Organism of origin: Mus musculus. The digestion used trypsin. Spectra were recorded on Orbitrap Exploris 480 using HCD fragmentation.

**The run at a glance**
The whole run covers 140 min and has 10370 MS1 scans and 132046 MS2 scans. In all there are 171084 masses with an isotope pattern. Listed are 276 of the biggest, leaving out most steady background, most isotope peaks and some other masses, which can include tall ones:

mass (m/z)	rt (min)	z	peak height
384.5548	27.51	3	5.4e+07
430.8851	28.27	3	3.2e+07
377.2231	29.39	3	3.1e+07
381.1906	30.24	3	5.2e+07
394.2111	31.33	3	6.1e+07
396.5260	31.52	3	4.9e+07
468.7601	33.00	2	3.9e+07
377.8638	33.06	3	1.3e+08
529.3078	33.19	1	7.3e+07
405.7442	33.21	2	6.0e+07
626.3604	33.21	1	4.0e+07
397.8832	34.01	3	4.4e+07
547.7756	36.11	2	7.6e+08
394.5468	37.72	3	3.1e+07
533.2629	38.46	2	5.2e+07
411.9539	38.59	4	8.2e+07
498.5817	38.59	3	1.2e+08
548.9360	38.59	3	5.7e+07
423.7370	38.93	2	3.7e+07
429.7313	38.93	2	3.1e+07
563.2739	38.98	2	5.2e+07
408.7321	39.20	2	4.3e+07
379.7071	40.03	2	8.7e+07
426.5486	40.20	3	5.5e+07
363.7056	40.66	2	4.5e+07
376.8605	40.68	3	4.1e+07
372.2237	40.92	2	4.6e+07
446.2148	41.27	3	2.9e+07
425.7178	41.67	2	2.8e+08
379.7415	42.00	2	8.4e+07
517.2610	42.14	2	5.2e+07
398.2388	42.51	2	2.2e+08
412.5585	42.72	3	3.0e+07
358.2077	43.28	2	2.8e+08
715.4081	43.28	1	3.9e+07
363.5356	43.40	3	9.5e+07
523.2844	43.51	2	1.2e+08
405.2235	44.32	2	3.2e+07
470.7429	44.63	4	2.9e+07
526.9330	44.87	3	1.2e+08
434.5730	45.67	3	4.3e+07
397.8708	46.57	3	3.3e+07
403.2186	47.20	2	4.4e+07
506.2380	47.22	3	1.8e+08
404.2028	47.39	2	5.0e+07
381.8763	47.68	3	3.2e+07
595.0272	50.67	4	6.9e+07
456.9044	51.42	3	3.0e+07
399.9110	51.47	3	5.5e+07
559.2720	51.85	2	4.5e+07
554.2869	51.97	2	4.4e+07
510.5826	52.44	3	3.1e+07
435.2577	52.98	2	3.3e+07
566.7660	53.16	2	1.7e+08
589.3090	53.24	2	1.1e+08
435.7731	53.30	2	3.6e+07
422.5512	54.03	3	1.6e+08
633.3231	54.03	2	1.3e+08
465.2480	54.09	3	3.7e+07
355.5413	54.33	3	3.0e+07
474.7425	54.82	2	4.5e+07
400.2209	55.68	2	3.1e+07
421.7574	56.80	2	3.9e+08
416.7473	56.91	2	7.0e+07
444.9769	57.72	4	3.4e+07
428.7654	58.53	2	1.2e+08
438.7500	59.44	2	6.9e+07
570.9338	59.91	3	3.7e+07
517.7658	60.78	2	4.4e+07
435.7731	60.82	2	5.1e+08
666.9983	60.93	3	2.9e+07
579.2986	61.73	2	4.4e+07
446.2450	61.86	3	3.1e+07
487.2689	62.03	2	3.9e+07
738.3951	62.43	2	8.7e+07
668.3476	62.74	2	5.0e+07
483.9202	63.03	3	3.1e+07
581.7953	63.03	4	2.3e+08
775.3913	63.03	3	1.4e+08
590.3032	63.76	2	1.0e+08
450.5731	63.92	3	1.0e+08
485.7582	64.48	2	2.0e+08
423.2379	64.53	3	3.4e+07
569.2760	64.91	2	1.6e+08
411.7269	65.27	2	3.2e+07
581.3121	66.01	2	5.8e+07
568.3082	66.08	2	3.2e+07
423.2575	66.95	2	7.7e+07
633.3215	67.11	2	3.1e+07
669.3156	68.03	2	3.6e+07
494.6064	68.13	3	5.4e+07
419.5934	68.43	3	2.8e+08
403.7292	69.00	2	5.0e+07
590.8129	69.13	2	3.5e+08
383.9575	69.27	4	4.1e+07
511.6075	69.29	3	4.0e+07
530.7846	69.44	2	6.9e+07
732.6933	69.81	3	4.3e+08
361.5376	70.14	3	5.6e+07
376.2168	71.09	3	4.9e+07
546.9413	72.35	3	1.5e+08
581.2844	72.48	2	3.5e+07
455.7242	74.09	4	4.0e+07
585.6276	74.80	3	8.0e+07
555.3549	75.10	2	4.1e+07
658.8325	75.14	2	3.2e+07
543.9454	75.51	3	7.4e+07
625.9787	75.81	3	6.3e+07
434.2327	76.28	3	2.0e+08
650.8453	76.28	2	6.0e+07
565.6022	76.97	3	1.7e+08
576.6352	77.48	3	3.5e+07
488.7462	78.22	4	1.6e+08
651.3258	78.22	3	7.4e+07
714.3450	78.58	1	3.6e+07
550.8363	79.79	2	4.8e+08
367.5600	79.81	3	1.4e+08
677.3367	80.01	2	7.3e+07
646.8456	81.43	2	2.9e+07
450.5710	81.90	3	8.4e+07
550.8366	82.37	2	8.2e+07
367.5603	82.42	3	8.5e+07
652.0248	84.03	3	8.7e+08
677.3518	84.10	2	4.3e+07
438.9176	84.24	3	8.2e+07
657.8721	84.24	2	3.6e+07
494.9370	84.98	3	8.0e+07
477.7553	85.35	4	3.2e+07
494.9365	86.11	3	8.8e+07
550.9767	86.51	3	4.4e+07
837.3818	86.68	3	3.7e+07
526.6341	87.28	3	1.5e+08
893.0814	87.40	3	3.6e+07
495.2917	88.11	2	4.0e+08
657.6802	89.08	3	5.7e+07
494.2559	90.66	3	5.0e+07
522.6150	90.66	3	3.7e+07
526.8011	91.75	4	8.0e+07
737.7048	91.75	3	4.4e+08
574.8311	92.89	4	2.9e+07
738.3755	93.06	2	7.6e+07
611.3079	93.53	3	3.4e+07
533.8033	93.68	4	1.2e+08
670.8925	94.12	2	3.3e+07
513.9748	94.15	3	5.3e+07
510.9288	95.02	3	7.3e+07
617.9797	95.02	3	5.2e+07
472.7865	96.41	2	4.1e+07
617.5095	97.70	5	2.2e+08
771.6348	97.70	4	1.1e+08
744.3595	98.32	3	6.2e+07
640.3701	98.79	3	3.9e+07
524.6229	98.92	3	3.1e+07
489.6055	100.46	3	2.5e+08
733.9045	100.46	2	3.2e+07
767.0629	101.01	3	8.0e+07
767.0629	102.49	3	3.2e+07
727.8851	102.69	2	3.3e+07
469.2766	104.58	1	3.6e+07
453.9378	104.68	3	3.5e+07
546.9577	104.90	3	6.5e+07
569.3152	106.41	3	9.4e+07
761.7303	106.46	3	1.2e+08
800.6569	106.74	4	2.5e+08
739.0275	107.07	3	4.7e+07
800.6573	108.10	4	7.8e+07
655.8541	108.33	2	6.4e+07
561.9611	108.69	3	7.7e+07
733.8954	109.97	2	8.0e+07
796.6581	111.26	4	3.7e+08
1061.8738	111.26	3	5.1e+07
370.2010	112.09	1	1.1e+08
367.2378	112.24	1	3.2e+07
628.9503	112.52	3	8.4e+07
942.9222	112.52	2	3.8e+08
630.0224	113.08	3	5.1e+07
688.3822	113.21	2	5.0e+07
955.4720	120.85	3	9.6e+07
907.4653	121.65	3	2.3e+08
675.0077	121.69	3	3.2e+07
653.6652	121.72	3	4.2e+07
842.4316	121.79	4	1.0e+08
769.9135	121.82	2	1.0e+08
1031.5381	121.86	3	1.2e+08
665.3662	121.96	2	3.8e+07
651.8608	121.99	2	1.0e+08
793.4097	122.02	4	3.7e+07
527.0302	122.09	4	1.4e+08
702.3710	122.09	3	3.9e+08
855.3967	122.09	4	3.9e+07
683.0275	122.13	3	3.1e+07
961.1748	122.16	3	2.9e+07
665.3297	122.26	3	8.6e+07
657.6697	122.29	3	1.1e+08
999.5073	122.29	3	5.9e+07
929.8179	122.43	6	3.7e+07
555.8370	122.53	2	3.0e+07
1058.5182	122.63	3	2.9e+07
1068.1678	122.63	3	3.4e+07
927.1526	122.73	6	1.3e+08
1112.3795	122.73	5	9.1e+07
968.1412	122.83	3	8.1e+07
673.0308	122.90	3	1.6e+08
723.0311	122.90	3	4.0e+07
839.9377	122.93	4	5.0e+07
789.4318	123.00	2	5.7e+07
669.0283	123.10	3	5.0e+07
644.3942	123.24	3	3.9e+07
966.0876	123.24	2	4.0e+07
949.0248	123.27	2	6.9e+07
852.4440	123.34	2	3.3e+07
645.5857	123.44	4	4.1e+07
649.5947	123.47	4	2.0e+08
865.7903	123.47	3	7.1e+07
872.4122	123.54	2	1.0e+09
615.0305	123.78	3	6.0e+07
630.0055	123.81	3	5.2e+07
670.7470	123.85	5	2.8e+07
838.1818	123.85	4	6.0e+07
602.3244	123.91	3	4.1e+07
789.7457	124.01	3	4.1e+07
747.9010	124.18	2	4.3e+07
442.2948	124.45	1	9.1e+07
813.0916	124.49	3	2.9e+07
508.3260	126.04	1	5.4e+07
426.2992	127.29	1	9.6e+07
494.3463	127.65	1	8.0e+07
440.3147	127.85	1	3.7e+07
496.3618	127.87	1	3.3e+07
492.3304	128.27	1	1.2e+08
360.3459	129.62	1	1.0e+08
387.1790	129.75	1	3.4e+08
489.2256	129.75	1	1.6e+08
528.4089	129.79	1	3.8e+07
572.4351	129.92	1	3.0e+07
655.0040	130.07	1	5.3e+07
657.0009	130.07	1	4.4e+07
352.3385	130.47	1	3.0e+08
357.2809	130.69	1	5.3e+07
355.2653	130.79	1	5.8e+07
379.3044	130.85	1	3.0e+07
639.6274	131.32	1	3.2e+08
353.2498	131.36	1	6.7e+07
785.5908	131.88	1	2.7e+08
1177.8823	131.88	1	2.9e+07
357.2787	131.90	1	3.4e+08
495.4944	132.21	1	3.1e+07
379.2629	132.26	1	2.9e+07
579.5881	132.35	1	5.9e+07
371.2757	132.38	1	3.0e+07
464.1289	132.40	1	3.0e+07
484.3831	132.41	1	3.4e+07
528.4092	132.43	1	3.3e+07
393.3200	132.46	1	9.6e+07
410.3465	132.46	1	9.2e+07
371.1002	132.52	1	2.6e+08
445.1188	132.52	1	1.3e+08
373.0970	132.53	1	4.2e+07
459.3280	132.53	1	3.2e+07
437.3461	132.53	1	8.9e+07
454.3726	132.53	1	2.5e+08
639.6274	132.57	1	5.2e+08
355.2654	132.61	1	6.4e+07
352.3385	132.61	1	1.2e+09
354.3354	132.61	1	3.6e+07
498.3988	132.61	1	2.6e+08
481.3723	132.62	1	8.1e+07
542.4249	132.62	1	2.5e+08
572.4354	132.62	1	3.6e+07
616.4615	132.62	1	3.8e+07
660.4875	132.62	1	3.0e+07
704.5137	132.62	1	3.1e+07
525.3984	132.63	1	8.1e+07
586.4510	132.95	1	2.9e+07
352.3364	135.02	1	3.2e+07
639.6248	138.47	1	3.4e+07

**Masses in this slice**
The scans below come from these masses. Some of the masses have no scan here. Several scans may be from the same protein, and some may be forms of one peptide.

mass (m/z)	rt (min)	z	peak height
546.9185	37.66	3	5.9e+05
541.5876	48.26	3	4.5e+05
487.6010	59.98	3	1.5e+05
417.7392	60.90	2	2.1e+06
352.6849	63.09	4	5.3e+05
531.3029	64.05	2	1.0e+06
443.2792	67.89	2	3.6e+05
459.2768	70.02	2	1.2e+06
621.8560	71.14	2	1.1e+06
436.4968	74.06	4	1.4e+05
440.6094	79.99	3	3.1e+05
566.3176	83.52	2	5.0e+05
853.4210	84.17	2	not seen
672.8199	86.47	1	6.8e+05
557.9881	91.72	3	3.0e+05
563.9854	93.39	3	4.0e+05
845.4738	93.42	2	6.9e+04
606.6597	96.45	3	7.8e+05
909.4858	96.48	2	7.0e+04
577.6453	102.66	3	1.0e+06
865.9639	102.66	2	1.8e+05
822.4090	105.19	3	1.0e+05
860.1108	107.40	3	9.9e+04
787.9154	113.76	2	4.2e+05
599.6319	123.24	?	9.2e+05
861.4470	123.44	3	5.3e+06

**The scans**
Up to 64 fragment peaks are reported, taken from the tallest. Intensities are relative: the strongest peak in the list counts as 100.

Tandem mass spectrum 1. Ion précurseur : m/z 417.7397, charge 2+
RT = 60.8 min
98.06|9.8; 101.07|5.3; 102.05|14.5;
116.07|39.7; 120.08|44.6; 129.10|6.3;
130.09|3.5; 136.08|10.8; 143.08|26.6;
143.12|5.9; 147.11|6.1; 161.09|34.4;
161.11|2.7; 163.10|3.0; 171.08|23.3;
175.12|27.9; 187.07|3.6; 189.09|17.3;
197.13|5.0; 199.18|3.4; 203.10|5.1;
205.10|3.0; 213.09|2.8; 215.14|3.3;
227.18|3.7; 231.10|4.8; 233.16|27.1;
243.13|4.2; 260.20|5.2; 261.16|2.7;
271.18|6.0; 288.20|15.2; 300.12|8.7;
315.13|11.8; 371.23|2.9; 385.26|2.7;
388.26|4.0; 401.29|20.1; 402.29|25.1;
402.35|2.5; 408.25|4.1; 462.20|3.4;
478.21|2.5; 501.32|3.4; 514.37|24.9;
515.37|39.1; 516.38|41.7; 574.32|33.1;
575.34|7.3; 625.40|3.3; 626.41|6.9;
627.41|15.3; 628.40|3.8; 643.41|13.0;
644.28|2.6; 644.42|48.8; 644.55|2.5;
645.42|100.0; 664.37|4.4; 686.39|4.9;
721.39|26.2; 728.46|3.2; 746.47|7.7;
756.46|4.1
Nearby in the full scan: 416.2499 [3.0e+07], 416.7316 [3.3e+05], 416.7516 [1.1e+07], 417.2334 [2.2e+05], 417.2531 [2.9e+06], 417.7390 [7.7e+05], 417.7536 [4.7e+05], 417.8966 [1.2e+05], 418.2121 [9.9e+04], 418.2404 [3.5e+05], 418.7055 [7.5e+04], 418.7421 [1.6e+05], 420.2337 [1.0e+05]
Candidate peptides: {"LFGEQLK": 0.95}
Source protein: Stabilin-1 (Stab1, Q8R4Y4)
Matched peaks: 120.08 imm(F), 574.32 y5, 233.16 a2, 721.39 y6, 102.05 imm(E), 129.10 y1-H2O, 147.11 y1, 101.07 imm(Q), 260.20 y2, 388.26 y3, 130.09 y1-NH3, 371.23 y3-NH3, 261.16 b2

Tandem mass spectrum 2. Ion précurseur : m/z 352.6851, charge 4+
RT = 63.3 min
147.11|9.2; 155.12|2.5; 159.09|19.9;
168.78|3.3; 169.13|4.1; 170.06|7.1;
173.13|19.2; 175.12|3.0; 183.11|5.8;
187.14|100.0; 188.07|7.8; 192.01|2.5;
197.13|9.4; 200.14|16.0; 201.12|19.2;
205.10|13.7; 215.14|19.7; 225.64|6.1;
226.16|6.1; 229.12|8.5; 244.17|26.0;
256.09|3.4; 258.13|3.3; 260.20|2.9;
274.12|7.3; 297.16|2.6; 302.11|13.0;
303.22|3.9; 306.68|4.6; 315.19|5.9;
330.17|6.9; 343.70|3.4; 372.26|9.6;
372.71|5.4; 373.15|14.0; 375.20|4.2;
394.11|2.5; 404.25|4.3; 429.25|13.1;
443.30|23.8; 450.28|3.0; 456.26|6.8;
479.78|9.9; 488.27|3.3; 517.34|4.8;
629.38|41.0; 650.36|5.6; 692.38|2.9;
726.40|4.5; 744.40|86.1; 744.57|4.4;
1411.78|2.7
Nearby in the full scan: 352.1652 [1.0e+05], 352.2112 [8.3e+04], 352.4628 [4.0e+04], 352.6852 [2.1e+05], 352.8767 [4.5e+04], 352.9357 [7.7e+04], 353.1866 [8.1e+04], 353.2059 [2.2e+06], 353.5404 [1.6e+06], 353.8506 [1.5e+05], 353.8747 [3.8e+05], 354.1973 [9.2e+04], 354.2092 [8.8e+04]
Candidate peptides: unassigned

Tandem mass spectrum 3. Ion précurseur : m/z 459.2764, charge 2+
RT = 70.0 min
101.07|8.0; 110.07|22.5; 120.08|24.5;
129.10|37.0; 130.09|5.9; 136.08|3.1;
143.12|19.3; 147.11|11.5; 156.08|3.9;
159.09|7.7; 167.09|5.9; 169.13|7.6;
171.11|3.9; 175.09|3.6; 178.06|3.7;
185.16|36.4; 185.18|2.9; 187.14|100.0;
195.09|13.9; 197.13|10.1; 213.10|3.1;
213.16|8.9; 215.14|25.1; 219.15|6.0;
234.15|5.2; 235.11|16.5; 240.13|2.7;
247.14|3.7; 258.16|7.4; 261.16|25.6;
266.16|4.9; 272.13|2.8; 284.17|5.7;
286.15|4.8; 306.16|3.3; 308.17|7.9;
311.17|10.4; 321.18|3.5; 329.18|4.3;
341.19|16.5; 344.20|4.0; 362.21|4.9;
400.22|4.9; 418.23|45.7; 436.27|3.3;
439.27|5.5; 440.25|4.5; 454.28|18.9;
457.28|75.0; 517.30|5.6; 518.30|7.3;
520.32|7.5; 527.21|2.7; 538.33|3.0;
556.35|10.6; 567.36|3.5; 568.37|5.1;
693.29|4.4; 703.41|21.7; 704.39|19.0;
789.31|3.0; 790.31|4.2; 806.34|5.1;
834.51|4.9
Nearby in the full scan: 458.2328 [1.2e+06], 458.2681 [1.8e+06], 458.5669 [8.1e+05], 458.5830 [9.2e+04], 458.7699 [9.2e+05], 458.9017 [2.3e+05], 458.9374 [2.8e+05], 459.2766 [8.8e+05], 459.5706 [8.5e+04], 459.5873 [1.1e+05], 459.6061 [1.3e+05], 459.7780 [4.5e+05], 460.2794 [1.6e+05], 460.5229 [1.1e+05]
Candidate peptides: {"TLFVPVNK": 0.99}
Source protein: Stabilin-1 (Stab1, Q8R4Y4)
Matched peaks: 187.14 a2, 457.28 y4, 129.10 y1-H2O, 261.16 y2, 215.14 b2, 120.08 imm(F), 703.41 y6, 147.11 y1, 311.17 internal-PVN, 197.13 b2-H2O, 219.15 internal-FV-CO, 130.09 y1-NH3, 439.27 y4-H2O, 362.21 b3, 440.25 y4-NH3, 344.20 b3-H2O, 247.14 internal-FV

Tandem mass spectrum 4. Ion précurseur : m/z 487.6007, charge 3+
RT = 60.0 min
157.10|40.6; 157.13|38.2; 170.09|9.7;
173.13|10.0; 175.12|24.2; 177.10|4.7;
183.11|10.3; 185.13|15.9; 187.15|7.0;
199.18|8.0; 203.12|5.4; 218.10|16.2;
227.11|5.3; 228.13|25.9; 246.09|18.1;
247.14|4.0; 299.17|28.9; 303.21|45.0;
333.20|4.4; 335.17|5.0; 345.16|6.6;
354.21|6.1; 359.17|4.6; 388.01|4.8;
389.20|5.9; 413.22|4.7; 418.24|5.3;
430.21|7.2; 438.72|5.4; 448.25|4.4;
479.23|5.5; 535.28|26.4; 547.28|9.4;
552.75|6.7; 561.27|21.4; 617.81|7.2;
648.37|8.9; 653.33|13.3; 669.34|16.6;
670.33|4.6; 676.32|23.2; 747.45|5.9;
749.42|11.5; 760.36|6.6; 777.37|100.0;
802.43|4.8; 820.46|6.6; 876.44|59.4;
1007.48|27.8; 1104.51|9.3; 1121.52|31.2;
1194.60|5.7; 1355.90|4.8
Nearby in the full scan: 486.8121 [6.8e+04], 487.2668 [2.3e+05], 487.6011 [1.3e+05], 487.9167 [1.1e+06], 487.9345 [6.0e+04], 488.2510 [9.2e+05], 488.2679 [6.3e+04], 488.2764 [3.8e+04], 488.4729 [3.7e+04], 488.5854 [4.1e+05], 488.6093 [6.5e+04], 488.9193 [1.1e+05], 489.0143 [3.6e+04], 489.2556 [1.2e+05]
Candidate peptides: {"LNGQQVATLSATTR via the M+1 peak": 0.90}
Source protein: Stabilin-1 (Stab1, Q8R4Y4)
Matched peaks: 535.28 y5, 228.13 b2, 175.12 y1, 749.42 y7, 648.37 y6, 820.46 y8, 802.43 y8-H2O, 413.22 b4, 448.25 y4

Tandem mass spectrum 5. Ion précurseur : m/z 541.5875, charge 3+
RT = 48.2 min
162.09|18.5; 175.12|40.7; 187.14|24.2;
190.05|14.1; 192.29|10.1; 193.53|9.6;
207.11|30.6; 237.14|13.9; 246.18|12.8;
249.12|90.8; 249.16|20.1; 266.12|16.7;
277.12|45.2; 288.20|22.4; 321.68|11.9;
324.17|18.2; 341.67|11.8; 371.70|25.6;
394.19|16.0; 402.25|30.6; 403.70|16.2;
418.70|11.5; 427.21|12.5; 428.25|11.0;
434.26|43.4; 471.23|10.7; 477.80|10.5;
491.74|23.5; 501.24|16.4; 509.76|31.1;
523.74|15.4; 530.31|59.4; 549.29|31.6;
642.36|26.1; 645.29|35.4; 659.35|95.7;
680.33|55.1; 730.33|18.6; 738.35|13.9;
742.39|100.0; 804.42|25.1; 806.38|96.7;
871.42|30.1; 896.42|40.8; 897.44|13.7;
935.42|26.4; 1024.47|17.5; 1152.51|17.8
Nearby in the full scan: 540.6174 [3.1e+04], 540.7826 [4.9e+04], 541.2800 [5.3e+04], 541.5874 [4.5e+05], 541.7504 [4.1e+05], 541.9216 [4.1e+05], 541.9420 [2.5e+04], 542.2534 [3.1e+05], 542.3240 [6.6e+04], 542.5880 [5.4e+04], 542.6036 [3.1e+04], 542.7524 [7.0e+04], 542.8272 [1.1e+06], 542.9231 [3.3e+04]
Candidate peptides: {"FSVHQQSEMDTSVK": 0.99}
Source protein: Integrin alpha-V (Itgav, P43406)
Matched peaks: 680.33 y6, 434.26 y4, 896.42 y8, 645.29 y11 2+, 549.29 y5, 207.11 a2, 324.17 internal-SVH, 1152.51 y10, 1024.47 y9, 738.35 y13 2+, 246.18 y2, 471.23 b4

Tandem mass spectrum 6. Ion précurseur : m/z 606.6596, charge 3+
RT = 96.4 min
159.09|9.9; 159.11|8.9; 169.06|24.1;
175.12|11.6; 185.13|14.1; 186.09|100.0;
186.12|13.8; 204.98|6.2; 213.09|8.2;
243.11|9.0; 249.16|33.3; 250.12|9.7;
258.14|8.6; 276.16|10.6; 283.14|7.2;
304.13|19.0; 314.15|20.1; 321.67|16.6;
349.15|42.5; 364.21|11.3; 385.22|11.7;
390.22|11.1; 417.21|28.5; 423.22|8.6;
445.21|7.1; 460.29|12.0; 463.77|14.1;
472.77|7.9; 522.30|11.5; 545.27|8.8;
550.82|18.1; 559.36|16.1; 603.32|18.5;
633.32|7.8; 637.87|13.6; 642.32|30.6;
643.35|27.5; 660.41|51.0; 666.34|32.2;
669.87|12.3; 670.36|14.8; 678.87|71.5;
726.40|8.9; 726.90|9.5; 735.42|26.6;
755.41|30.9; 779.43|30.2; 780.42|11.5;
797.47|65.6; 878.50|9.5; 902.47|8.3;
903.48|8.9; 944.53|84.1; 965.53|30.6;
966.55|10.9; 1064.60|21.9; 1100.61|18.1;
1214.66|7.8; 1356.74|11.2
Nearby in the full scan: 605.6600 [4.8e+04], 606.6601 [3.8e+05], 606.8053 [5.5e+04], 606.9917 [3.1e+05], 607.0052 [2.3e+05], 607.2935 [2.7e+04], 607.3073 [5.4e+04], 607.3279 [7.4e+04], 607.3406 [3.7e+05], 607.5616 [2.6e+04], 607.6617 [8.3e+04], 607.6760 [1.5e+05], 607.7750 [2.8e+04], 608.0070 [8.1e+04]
Candidate peptides: {"ANYIAANGVFHTVTALR": 0.99}
Source protein: Stabilin-1 (Stab1, Q8R4Y4)
Matched peaks: 186.09 b2, 944.53 y8, 678.87 y13 2+, 797.47 y7, 660.41 y6, 349.15 b3, 643.35 y12 2+, 735.42 y14 2+, 169.06 b2-NH3, 314.15 internal-AANG, 550.82 y10 2+, 1100.61 y10, 559.36 y5, 670.36 y13-NH3 2+, 463.77 y8-H2O 2+, 185.13 internal-IA, 669.87 y13-H2O 2+, 460.29 y4, 175.12 y1, 780.42 y7-NH3, 522.30 y9 2+, 1356.74 y13, 390.22 y7-H2O 2+, 726.90 y14-NH3 2+, 243.11 internal-ANG, 726.40 y14-H2O 2+, 472.77 y8 2+, 1214.66 y11, 445.21 b4-NH3
Likely also present: FGKPDPIVSVIFKDEK (3+), giving 545.27 b5, 666.34 y5, 755.41 b7, 779.43 y6, 965.53 y8, 1064.60 y9

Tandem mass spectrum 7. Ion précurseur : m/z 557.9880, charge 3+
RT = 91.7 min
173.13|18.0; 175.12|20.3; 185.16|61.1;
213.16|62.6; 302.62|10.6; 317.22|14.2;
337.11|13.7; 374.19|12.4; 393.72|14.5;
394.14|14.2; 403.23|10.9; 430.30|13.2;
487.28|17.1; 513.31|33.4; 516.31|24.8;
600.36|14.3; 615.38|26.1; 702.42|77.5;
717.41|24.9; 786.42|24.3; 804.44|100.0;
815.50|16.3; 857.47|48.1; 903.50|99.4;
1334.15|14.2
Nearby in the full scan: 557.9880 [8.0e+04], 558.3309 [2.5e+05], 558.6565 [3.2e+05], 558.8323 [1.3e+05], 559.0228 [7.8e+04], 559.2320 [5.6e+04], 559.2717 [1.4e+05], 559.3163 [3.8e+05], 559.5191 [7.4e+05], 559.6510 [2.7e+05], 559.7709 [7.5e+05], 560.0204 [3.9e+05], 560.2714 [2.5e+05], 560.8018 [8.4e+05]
Candidate peptides: {"HHVILGEALSVEVLR": 0.99}
Source protein: Stabilin-1 (Stab1, Q8R4Y4)
Matched peaks: 702.42 y6, 857.47 b8, 615.38 y5, 516.31 y4, 786.42 b7, 175.12 y1, 487.28 b4, 815.50 y7, 393.72 b7 2+, 600.36 b5, 374.19 b3

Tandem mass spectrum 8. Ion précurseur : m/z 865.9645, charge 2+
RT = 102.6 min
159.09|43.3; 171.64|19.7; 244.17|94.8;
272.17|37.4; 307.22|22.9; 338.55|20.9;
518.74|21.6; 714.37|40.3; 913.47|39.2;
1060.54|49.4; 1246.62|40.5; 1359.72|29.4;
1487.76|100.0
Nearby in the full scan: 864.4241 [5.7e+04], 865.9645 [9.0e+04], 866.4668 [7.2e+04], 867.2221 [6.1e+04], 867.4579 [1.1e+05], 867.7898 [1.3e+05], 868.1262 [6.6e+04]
Candidate peptides: {"RLSLEDQAFWLQPK": 0.90}
Source protein: Stabilin-1 (Stab1, Q8R4Y4)
Matched peaks: 1487.76 b12, 244.17 y2, 1060.54 b9, 159.09 imm(W), 1246.62 b10, 714.37 b6, 913.47 b8, 1359.72 b11

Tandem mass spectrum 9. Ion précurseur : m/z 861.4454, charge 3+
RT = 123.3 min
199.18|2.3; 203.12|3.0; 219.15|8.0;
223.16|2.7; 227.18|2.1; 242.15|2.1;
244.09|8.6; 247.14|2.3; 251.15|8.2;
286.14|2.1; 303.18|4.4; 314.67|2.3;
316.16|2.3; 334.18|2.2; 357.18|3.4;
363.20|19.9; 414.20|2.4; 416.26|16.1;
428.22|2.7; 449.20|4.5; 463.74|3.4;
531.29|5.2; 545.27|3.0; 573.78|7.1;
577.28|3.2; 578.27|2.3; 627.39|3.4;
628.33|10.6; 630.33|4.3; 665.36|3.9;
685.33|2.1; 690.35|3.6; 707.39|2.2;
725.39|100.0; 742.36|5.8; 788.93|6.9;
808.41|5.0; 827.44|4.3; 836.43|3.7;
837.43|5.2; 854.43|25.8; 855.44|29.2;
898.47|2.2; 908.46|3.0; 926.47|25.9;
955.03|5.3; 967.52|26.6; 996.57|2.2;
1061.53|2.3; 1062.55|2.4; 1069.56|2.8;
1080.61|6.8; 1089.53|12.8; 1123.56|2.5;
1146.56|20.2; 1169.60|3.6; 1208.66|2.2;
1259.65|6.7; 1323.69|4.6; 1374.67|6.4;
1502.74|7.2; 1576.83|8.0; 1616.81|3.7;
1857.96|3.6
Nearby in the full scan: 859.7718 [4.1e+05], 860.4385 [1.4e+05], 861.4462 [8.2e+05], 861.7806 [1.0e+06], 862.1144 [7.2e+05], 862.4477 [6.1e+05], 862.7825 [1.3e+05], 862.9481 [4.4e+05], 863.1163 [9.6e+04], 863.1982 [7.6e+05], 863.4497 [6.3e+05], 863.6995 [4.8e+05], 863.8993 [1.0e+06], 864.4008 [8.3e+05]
Candidate peptides: {"HLTFEGGLAYGIDQLLEPPDLGAR": 0.99}
Source protein: Stabilin-1 (Stab1, Q8R4Y4)
Matched peaks: 725.39 y7, 855.44 b8, 967.52 y9, 926.47 b9, 854.43 y8, 1146.56 b11, 363.20 y7 2+, 416.26 y4, 1089.53 b10, 244.09 internal-DQ, 251.15 b2, 1502.74 b14, 573.78 b11 2+, 1080.61 y10, 1259.65 b12, 1374.67 b13, 742.36 b7, 837.43 b8-H2O, 531.29 y5, 808.41 b15 2+, 1323.69 y12, 449.20 internal-YGID, 303.18 y3, 827.44 a8, 630.33 b12 2+, 836.43 y8-H2O, 1857.96 b17, 463.74 b9 2+, 357.18 internal-IDQ, 908.46 b9-H2O, 545.27 b10 2+, 223.16 a2, 428.22 b8 2+, 414.20 internal-GIDQ, 314.67 y6 2+, 199.18 internal-LL-CO, 1208.66 y11, 334.18 internal-YGI, 707.39 y7-H2O, 685.33 b6, 242.15 internal-QL, 227.18 internal-LL

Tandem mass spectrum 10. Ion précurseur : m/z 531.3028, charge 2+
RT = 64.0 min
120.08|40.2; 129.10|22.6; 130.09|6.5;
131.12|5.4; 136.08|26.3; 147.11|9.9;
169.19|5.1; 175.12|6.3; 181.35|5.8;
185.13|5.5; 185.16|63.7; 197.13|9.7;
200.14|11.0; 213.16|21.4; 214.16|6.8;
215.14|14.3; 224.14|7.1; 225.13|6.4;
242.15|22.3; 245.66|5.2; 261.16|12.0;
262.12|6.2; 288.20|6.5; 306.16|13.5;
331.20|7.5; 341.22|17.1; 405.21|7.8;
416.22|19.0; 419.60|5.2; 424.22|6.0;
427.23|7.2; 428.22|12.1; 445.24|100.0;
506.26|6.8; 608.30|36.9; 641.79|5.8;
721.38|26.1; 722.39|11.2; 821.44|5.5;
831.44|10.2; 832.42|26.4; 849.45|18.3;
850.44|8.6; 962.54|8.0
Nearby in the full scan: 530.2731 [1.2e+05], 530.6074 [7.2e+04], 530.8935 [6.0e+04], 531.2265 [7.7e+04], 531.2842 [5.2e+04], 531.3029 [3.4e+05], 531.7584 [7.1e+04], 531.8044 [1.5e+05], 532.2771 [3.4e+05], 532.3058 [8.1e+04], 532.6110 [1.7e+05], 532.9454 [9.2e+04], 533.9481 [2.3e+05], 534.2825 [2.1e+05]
Candidate peptides: {"VLQLYPSNK": 0.99}
Source protein: Peptidyl-prolyl cis-trans isomerase FKBP4 (Fkbp4, P30416)
Matched peaks: 445.24 y4, 185.16 a2, 608.30 y5, 832.42 y7-NH3, 136.08 imm(Y), 721.38 y6, 129.10 y1-H2O, 242.15 internal-LQ, 213.16 b2, 416.22 y7-H2O 2+, 849.45 y7, 341.22 b3, 428.22 y4-NH3, 261.16 y2, 831.44 y7-H2O, 147.11 y1, 962.54 y8, 405.21 internal-QLY, 427.23 y4-H2O, 214.16 internal-LQ-CO, 130.09 y1-NH3

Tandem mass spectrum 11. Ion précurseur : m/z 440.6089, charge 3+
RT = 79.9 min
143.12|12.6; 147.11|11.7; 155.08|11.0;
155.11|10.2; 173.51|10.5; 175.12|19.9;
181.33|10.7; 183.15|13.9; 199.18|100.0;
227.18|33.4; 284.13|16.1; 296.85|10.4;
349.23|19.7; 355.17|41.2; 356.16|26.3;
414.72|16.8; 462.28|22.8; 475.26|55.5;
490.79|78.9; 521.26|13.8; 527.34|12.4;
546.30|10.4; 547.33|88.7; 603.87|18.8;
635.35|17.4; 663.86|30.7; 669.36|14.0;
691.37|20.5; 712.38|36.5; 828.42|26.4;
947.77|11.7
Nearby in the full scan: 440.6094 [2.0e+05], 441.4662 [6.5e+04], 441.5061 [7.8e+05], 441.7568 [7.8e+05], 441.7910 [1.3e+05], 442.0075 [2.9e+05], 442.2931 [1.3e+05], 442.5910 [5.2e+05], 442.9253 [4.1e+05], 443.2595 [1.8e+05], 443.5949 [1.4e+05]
Candidate peptides: {"ILLGPEGIPVRR": 0.99}
Source protein: a variant or close relative of Stabilin-1 (Stab1, Q8R4Y4)
Matched peaks: 199.18 a2, 547.33 y10 2+, 490.79 y9 2+, 227.18 b2, 462.28 y8 2+, 175.12 y1, 349.23 y6 2+, 603.87 y11 2+, 284.13 internal-GPE, 527.34 y4, 155.08 internal-GP

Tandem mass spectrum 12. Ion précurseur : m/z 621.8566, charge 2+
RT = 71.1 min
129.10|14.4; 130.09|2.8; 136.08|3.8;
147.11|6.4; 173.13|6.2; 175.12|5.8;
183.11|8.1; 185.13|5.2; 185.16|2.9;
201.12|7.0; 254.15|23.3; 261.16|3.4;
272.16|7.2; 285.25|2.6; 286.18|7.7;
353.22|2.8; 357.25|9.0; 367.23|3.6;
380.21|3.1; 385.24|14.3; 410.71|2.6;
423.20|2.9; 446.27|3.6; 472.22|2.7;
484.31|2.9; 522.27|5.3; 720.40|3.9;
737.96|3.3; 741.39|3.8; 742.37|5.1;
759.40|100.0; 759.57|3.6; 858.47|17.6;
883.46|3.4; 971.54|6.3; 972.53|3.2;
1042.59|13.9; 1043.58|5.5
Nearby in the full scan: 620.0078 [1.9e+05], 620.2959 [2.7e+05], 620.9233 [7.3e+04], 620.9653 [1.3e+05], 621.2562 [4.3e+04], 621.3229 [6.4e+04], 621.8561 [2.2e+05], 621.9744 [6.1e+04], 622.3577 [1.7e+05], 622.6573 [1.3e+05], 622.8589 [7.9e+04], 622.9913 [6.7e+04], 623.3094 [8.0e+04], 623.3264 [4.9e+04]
Candidate peptides: {"VTALVPSESAIR": 0.99}
Source protein: Stabilin-1 (Stab1, Q8R4Y4)
Matched peaks: 759.40 y7, 254.15 b3-H2O, 858.47 y8, 385.24 b4, 1042.59 y10, 357.25 a4, 183.11 b2-H2O, 286.18 internal-TAL, 272.16 b3, 201.12 b2, 971.54 y9, 173.13 a2, 175.12 y1, 185.13 internal-AL, 742.37 y7-NH3, 741.39 y7-H2O, 367.23 b4-H2O, 446.27 y4, 380.21 y7 2+, 484.31 b5

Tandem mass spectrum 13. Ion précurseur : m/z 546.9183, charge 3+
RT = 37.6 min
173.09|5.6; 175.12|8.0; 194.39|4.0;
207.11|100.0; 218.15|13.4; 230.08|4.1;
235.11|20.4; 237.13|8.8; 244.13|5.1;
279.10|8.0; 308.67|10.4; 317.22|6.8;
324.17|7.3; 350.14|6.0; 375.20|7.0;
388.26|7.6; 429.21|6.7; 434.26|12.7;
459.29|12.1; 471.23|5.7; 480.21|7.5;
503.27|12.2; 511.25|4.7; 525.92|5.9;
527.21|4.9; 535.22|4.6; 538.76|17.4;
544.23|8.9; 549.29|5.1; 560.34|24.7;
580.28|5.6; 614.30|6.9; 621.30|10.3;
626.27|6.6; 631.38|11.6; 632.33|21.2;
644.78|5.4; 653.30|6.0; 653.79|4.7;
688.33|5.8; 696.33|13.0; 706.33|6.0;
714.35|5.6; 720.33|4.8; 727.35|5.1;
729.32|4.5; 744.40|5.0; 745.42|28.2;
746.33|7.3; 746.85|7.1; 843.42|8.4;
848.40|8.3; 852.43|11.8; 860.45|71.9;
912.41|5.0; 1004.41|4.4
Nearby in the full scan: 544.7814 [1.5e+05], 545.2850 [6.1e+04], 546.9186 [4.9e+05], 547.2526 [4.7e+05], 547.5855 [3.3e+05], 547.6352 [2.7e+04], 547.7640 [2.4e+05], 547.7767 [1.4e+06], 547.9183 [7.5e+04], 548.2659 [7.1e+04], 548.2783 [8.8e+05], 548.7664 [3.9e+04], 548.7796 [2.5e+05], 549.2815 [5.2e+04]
Compared with scan 5, this peptide measures about 15.99 Da heavier. Shared peaks include scan 5's b4, y4 and y5. Shifted by that mass, divided by the ion's charge: that scan's y6 to 696.33, y8 to 912.41, y11 2+ to 653.30, y13 2+ to 746.33.
Candidate peptides: {"FSVHQQSEM[+15.9949]DTSVK": 0.99}
Source protein: Integrin alpha-V (Itgav, P43406)
Matched peaks: 207.11 a2, 632.33 y6-CH4SO, 235.11 b2, 696.33 y6, 434.26 y4, 746.33 y13 2+, 324.17 internal-SVH, 653.30 y11 2+, 471.23 b4, 644.78 b11-H2O 2+, 727.35 b6, 549.29 y5, 912.41 y8

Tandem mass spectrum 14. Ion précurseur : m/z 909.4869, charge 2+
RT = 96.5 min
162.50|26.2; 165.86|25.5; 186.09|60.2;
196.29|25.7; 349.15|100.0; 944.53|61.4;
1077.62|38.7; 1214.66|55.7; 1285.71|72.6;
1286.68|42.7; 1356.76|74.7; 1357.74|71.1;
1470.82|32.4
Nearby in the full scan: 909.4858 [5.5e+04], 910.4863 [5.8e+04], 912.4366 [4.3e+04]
The same neutral mass as scan 6, in a different charge state and at about the same time. Shared peaks include that scan's b2, b3, y8, y11 and y13.
Candidate peptides: {"ANYIAANGVFHTVTALR": 0.90}
Source protein: Stabilin-1 (Stab1, Q8R4Y4)
Matched peaks: 349.15 b3, 1356.76 y13, 1285.71 y12, 944.53 y8, 186.09 b2, 1214.66 y11

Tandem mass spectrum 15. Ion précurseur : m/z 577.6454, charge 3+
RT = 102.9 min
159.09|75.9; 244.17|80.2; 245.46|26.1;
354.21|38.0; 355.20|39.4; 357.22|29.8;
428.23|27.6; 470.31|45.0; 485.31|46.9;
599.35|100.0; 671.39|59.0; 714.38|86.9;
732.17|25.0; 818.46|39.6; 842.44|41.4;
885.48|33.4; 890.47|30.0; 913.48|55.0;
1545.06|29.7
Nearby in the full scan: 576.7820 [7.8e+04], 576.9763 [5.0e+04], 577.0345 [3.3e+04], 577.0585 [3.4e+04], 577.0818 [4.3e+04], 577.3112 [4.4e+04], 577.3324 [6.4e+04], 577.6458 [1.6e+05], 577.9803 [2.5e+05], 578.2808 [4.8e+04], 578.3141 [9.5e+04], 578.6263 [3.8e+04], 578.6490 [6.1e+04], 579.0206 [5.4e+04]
Same neutral mass as scan 8, at another charge and at about the same time. The peaks in common include scan 8's b6, b8 and y2.
Candidate peptides: {"RLSLEDQAFWLQPK": 0.99}
Source protein: Stabilin-1 (Stab1, Q8R4Y4)
Matched peaks: 599.35 b5, 714.38 b6, 244.17 y2, 159.09 imm(W), 671.39 y5, 913.48 b8, 485.31 y4, 470.31 b4, 842.44 b7, 818.46 y6, 355.20 y3-NH3, 354.21 y3-H2O, 885.48 a8, 428.23 internal-WLQ

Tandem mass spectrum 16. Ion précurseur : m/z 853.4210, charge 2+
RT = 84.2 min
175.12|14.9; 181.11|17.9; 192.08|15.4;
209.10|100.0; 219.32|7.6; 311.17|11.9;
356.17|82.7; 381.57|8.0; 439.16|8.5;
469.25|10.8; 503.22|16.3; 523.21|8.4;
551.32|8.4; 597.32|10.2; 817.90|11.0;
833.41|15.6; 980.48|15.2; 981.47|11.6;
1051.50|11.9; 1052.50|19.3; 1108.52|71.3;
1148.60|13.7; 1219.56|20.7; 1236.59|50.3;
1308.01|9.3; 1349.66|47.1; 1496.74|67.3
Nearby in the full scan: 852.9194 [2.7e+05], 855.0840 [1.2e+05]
Candidate peptides: {"AHFLQGAFSEEELAR via the M+1 peak": 0.99}
Source protein: Stabilin-1 (Stab1, Q8R4Y4)
Matched peaks: 209.10 b2, 356.17 b3, 1108.52 y10, 1496.74 y13, 1236.59 y11, 1349.66 y12, 1219.56 y11-NH3, 1052.50 y9 iso1, 181.11 a2, 833.41 y7, 980.48 y8, 175.12 y1, 1051.50 y9, 469.25 b4, 597.32 b5

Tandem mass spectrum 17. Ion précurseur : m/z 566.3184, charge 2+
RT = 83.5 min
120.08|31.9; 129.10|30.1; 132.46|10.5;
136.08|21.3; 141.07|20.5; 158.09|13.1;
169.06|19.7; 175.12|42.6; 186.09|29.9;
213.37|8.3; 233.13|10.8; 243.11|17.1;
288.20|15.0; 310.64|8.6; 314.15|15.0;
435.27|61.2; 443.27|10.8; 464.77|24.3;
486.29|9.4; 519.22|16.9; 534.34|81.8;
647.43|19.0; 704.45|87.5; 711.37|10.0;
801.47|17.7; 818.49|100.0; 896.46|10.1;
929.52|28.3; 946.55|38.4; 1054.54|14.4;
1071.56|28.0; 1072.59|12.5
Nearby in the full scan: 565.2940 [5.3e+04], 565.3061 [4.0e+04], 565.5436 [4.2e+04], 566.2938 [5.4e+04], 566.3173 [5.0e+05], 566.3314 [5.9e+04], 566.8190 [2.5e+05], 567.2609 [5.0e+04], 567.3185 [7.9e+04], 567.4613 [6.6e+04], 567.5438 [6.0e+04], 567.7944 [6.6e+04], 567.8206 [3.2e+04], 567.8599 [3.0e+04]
Candidate peptides: {"ANQNGLVFLR": 0.99}
Source protein: Stabilin-1 (Stab1, Q8R4Y4)
Matched peaks: 818.49 y7, 704.45 y6, 534.34 y4, 435.27 y3, 175.12 y1, 946.55 y8, 120.08 imm(F), 186.09 b2, 929.52 y8-NH3, 169.06 b2-NH3, 647.43 y5, 801.47 y7-NH3, 243.11 internal-NQ, 288.20 y2, 314.15 b3, 158.09 a2

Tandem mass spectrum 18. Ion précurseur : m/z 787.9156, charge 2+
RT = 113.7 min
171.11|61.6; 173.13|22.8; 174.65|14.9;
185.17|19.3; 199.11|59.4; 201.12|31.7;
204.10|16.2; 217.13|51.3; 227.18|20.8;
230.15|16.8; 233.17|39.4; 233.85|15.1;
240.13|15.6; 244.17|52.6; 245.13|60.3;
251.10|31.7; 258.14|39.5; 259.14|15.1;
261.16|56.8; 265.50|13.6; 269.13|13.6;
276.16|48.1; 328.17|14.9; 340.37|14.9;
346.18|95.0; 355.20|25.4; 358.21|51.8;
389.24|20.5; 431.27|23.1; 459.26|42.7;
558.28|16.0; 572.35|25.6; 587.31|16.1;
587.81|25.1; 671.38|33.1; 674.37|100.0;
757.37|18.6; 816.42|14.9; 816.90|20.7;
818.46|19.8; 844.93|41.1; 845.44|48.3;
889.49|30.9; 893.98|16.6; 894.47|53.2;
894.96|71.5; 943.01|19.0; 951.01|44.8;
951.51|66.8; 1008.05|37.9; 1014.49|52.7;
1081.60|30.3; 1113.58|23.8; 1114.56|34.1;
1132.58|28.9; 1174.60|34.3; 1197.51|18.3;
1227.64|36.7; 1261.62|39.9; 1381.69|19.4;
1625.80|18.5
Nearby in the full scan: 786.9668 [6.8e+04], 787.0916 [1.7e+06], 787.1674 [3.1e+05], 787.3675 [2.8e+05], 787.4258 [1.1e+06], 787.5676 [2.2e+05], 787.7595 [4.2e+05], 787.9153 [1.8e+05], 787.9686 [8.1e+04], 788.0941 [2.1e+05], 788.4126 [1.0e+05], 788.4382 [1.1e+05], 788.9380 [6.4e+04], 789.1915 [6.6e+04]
Compared with scan 15, the neutral mass is about 156.10 Da lighter. Shared peaks include that scan's y2, y5 and y6. Shifted by that mass: scan 15's b6 to 558.28 (b5 here), b8 to 757.37 (b7 here).
Candidate peptides: {"LSLEDQAFWLQPK": 0.99}
Source protein: Stabilin-1 (Stab1, Q8R4Y4)
Matched peaks: 244.17 y2, 1261.62 y10, 1114.56 y9-H2O, 671.38 y5, 201.12 b2, 889.49 y7, 1132.58 y9, 355.20 y3-NH3, 173.13 a2, 818.46 y6, 757.37 b7, 558.28 b5

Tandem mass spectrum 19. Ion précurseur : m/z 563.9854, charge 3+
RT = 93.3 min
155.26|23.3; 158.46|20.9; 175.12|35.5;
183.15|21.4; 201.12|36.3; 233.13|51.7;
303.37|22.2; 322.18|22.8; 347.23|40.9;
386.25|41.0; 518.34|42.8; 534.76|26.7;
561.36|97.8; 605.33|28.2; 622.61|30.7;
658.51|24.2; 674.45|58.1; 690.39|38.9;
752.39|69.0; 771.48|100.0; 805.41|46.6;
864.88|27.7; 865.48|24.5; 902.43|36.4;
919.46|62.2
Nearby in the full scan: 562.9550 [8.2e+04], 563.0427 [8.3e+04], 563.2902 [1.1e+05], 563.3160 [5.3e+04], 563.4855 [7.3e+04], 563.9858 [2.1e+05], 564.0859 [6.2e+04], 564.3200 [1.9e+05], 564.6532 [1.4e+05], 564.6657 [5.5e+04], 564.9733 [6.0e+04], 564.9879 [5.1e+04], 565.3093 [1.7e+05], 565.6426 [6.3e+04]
Candidate peptides: {"KIYIGDDNPLTLTVK": 0.99}
Source protein: Integrin alpha-V (Itgav, P43406)
Matched peaks: 561.36 y5, 919.46 b8, 674.45 y6, 805.41 b7, 518.34 b4, 386.25 y7 2+, 347.23 y3, 690.39 b6, 902.43 b8-NH3, 201.12 internal-TV

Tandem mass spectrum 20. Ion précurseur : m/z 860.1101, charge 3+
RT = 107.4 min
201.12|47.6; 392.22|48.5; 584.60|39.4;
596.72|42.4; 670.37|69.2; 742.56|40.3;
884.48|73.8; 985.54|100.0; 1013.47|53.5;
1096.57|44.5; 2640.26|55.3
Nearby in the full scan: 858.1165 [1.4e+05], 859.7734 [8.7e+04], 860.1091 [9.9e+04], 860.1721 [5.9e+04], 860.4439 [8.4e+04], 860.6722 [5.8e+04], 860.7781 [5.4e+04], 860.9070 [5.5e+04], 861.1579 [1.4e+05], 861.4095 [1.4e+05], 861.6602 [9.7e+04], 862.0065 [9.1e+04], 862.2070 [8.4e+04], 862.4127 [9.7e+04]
Candidate peptides: {"KLWSQEMLDQGYITTLSGHTLR via the M+1 peak": 0.60}
Source protein: Stabilin-1 (Stab1, Q8R4Y4), if the peptide is right
Matched peaks: 985.54 y9, 884.48 y8, 670.37 y6, 392.22 y7 2+, 201.12 internal-LS

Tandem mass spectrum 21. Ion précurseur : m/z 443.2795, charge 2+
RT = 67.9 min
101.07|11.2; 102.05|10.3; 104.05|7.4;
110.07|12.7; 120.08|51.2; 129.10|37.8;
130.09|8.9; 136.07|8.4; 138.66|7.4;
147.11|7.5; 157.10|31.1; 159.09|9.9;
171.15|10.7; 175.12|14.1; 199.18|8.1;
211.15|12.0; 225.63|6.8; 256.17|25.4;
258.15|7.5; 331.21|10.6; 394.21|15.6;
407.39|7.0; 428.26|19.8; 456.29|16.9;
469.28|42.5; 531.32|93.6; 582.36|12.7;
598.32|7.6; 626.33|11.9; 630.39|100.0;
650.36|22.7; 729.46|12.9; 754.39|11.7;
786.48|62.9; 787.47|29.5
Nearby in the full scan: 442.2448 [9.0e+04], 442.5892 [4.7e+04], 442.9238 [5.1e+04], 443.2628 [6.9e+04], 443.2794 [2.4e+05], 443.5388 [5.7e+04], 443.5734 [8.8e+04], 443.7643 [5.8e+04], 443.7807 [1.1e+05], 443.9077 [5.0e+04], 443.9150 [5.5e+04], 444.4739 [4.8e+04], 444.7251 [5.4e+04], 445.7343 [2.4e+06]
Candidate peptides: {"VGVVSLGVR": 0.99}
Source protein: Stabilin-1 (Stab1, Q8R4Y4)
Matched peaks: 630.39 y6, 531.32 y5, 786.48 y8, 129.10 a2, 157.10 b2, 256.17 b3, 175.12 y1, 729.46 y7, 331.21 y3, 258.15 internal-SLG

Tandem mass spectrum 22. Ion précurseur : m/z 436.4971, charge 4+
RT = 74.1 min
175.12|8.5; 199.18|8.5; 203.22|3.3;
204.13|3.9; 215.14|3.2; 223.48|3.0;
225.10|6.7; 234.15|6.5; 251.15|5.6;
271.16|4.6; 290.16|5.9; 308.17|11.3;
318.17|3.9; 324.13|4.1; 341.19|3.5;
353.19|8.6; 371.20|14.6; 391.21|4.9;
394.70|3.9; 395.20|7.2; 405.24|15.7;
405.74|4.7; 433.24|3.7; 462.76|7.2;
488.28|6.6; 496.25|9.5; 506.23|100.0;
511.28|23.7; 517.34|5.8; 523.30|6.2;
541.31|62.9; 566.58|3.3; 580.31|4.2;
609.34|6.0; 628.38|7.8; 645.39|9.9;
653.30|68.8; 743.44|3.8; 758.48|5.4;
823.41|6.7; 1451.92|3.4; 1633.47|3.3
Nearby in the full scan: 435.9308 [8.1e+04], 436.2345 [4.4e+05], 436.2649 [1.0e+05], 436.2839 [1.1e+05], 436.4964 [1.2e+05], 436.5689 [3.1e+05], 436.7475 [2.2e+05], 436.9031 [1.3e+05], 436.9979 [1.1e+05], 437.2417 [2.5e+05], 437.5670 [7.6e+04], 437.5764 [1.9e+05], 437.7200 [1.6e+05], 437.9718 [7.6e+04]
Candidate peptides: {"SSHIALIPDVEHIRR": 0.90}
Source protein: Calcineurin B homologous protein 2 (Chp2, Q9D869)
Matched peaks: 511.28 y8 2+, 405.24 y6 2+, 496.25 b5, 175.12 y1, 462.76 y7 2+, 609.34 b6, 341.19 y8 3+

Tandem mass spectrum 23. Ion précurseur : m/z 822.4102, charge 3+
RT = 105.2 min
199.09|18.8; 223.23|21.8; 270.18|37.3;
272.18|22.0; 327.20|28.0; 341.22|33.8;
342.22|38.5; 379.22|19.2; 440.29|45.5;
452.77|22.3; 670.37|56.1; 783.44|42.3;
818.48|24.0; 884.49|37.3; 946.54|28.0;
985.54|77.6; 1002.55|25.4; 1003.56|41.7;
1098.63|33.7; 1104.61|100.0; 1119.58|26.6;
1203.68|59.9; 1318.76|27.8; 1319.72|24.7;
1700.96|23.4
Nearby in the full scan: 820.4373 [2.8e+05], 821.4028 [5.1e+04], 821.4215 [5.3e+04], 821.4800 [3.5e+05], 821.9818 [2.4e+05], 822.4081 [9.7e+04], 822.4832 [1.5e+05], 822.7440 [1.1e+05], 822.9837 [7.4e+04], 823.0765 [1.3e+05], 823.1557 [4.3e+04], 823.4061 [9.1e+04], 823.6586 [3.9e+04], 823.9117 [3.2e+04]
Candidate peptides: {"LWSQEM[+15.9949]LDQGYITTLSGHTLR": 0.90}
Source protein: Stabilin-1 (Stab1, Q8R4Y4)
Matched peaks: 985.54 y9, 783.44 y7, 884.49 y8, 1098.63 y10, 272.18 a2
Likely also present: GLVAVVTGGASGLGLATAK (2+), giving 270.18 b3, 341.22 b4, 440.29 b5, 1002.55 y12

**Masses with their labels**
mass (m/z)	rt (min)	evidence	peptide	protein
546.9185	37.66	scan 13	FSVHQQSEM[+15.9949]DTSVK	Itgav
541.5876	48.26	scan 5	FSVHQQSEMDTSVK	Itgav
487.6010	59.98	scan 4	LNGQQVATLSATTR via the M+1 peak	Stab1
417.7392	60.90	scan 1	LFGEQLK	Stab1
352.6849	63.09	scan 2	not assigned	-
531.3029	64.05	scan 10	VLQLYPSNK	Fkbp4
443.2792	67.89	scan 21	VGVVSLGVR	Stab1
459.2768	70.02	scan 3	TLFVPVNK	Stab1
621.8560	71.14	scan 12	VTALVPSESAIR	Stab1
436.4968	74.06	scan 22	SSHIALIPDVEHIRR	Chp2
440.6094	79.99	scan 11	ILLGPEGIPVRR	a variant or close relative of Stab1
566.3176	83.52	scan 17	ANQNGLVFLR	Stab1
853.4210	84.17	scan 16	AHFLQGAFSEEELAR via the M+1 peak	Stab1
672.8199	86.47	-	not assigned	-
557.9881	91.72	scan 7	HHVILGEALSVEVLR	Stab1
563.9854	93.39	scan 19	KIYIGDDNPLTLTVK	Itgav
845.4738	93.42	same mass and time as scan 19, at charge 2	KIYIGDDNPLTLTVK	Itgav
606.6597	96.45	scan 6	ANYIAANGVFHTVTALR	Stab1
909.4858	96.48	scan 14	ANYIAANGVFHTVTALR	Stab1
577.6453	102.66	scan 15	RLSLEDQAFWLQPK	Stab1
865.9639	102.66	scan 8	RLSLEDQAFWLQPK	Stab1
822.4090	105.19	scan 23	LWSQEM[+15.9949]LDQGYITTLSGHTLR	Stab1
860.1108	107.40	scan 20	KLWSQEMLDQGYITTLSGHTLR via the M+1 peak (uncertain)	Stab1, if the peptide is right
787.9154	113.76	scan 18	LSLEDQAFWLQPK	Stab1
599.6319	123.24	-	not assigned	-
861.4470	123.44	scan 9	HLTFEGGLAYGIDQLLEPPDLGAR	Stab1

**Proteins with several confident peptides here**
- Scans 1, 3, 4, 6, 7, 8, 9, 11, 12, 14, 15, 16, 17, 18, 21 and 23: 14 peptides of Stabilin-1 (Stab1, Q8R4Y4) or of its close relatives. Scan 20 may belong here too.
- Scans 5, 13 and 19: 2 peptides of Integrin alpha-V (Itgav, P43406). These scans cover residues 646-660 and 729-742 of its 1044 residues.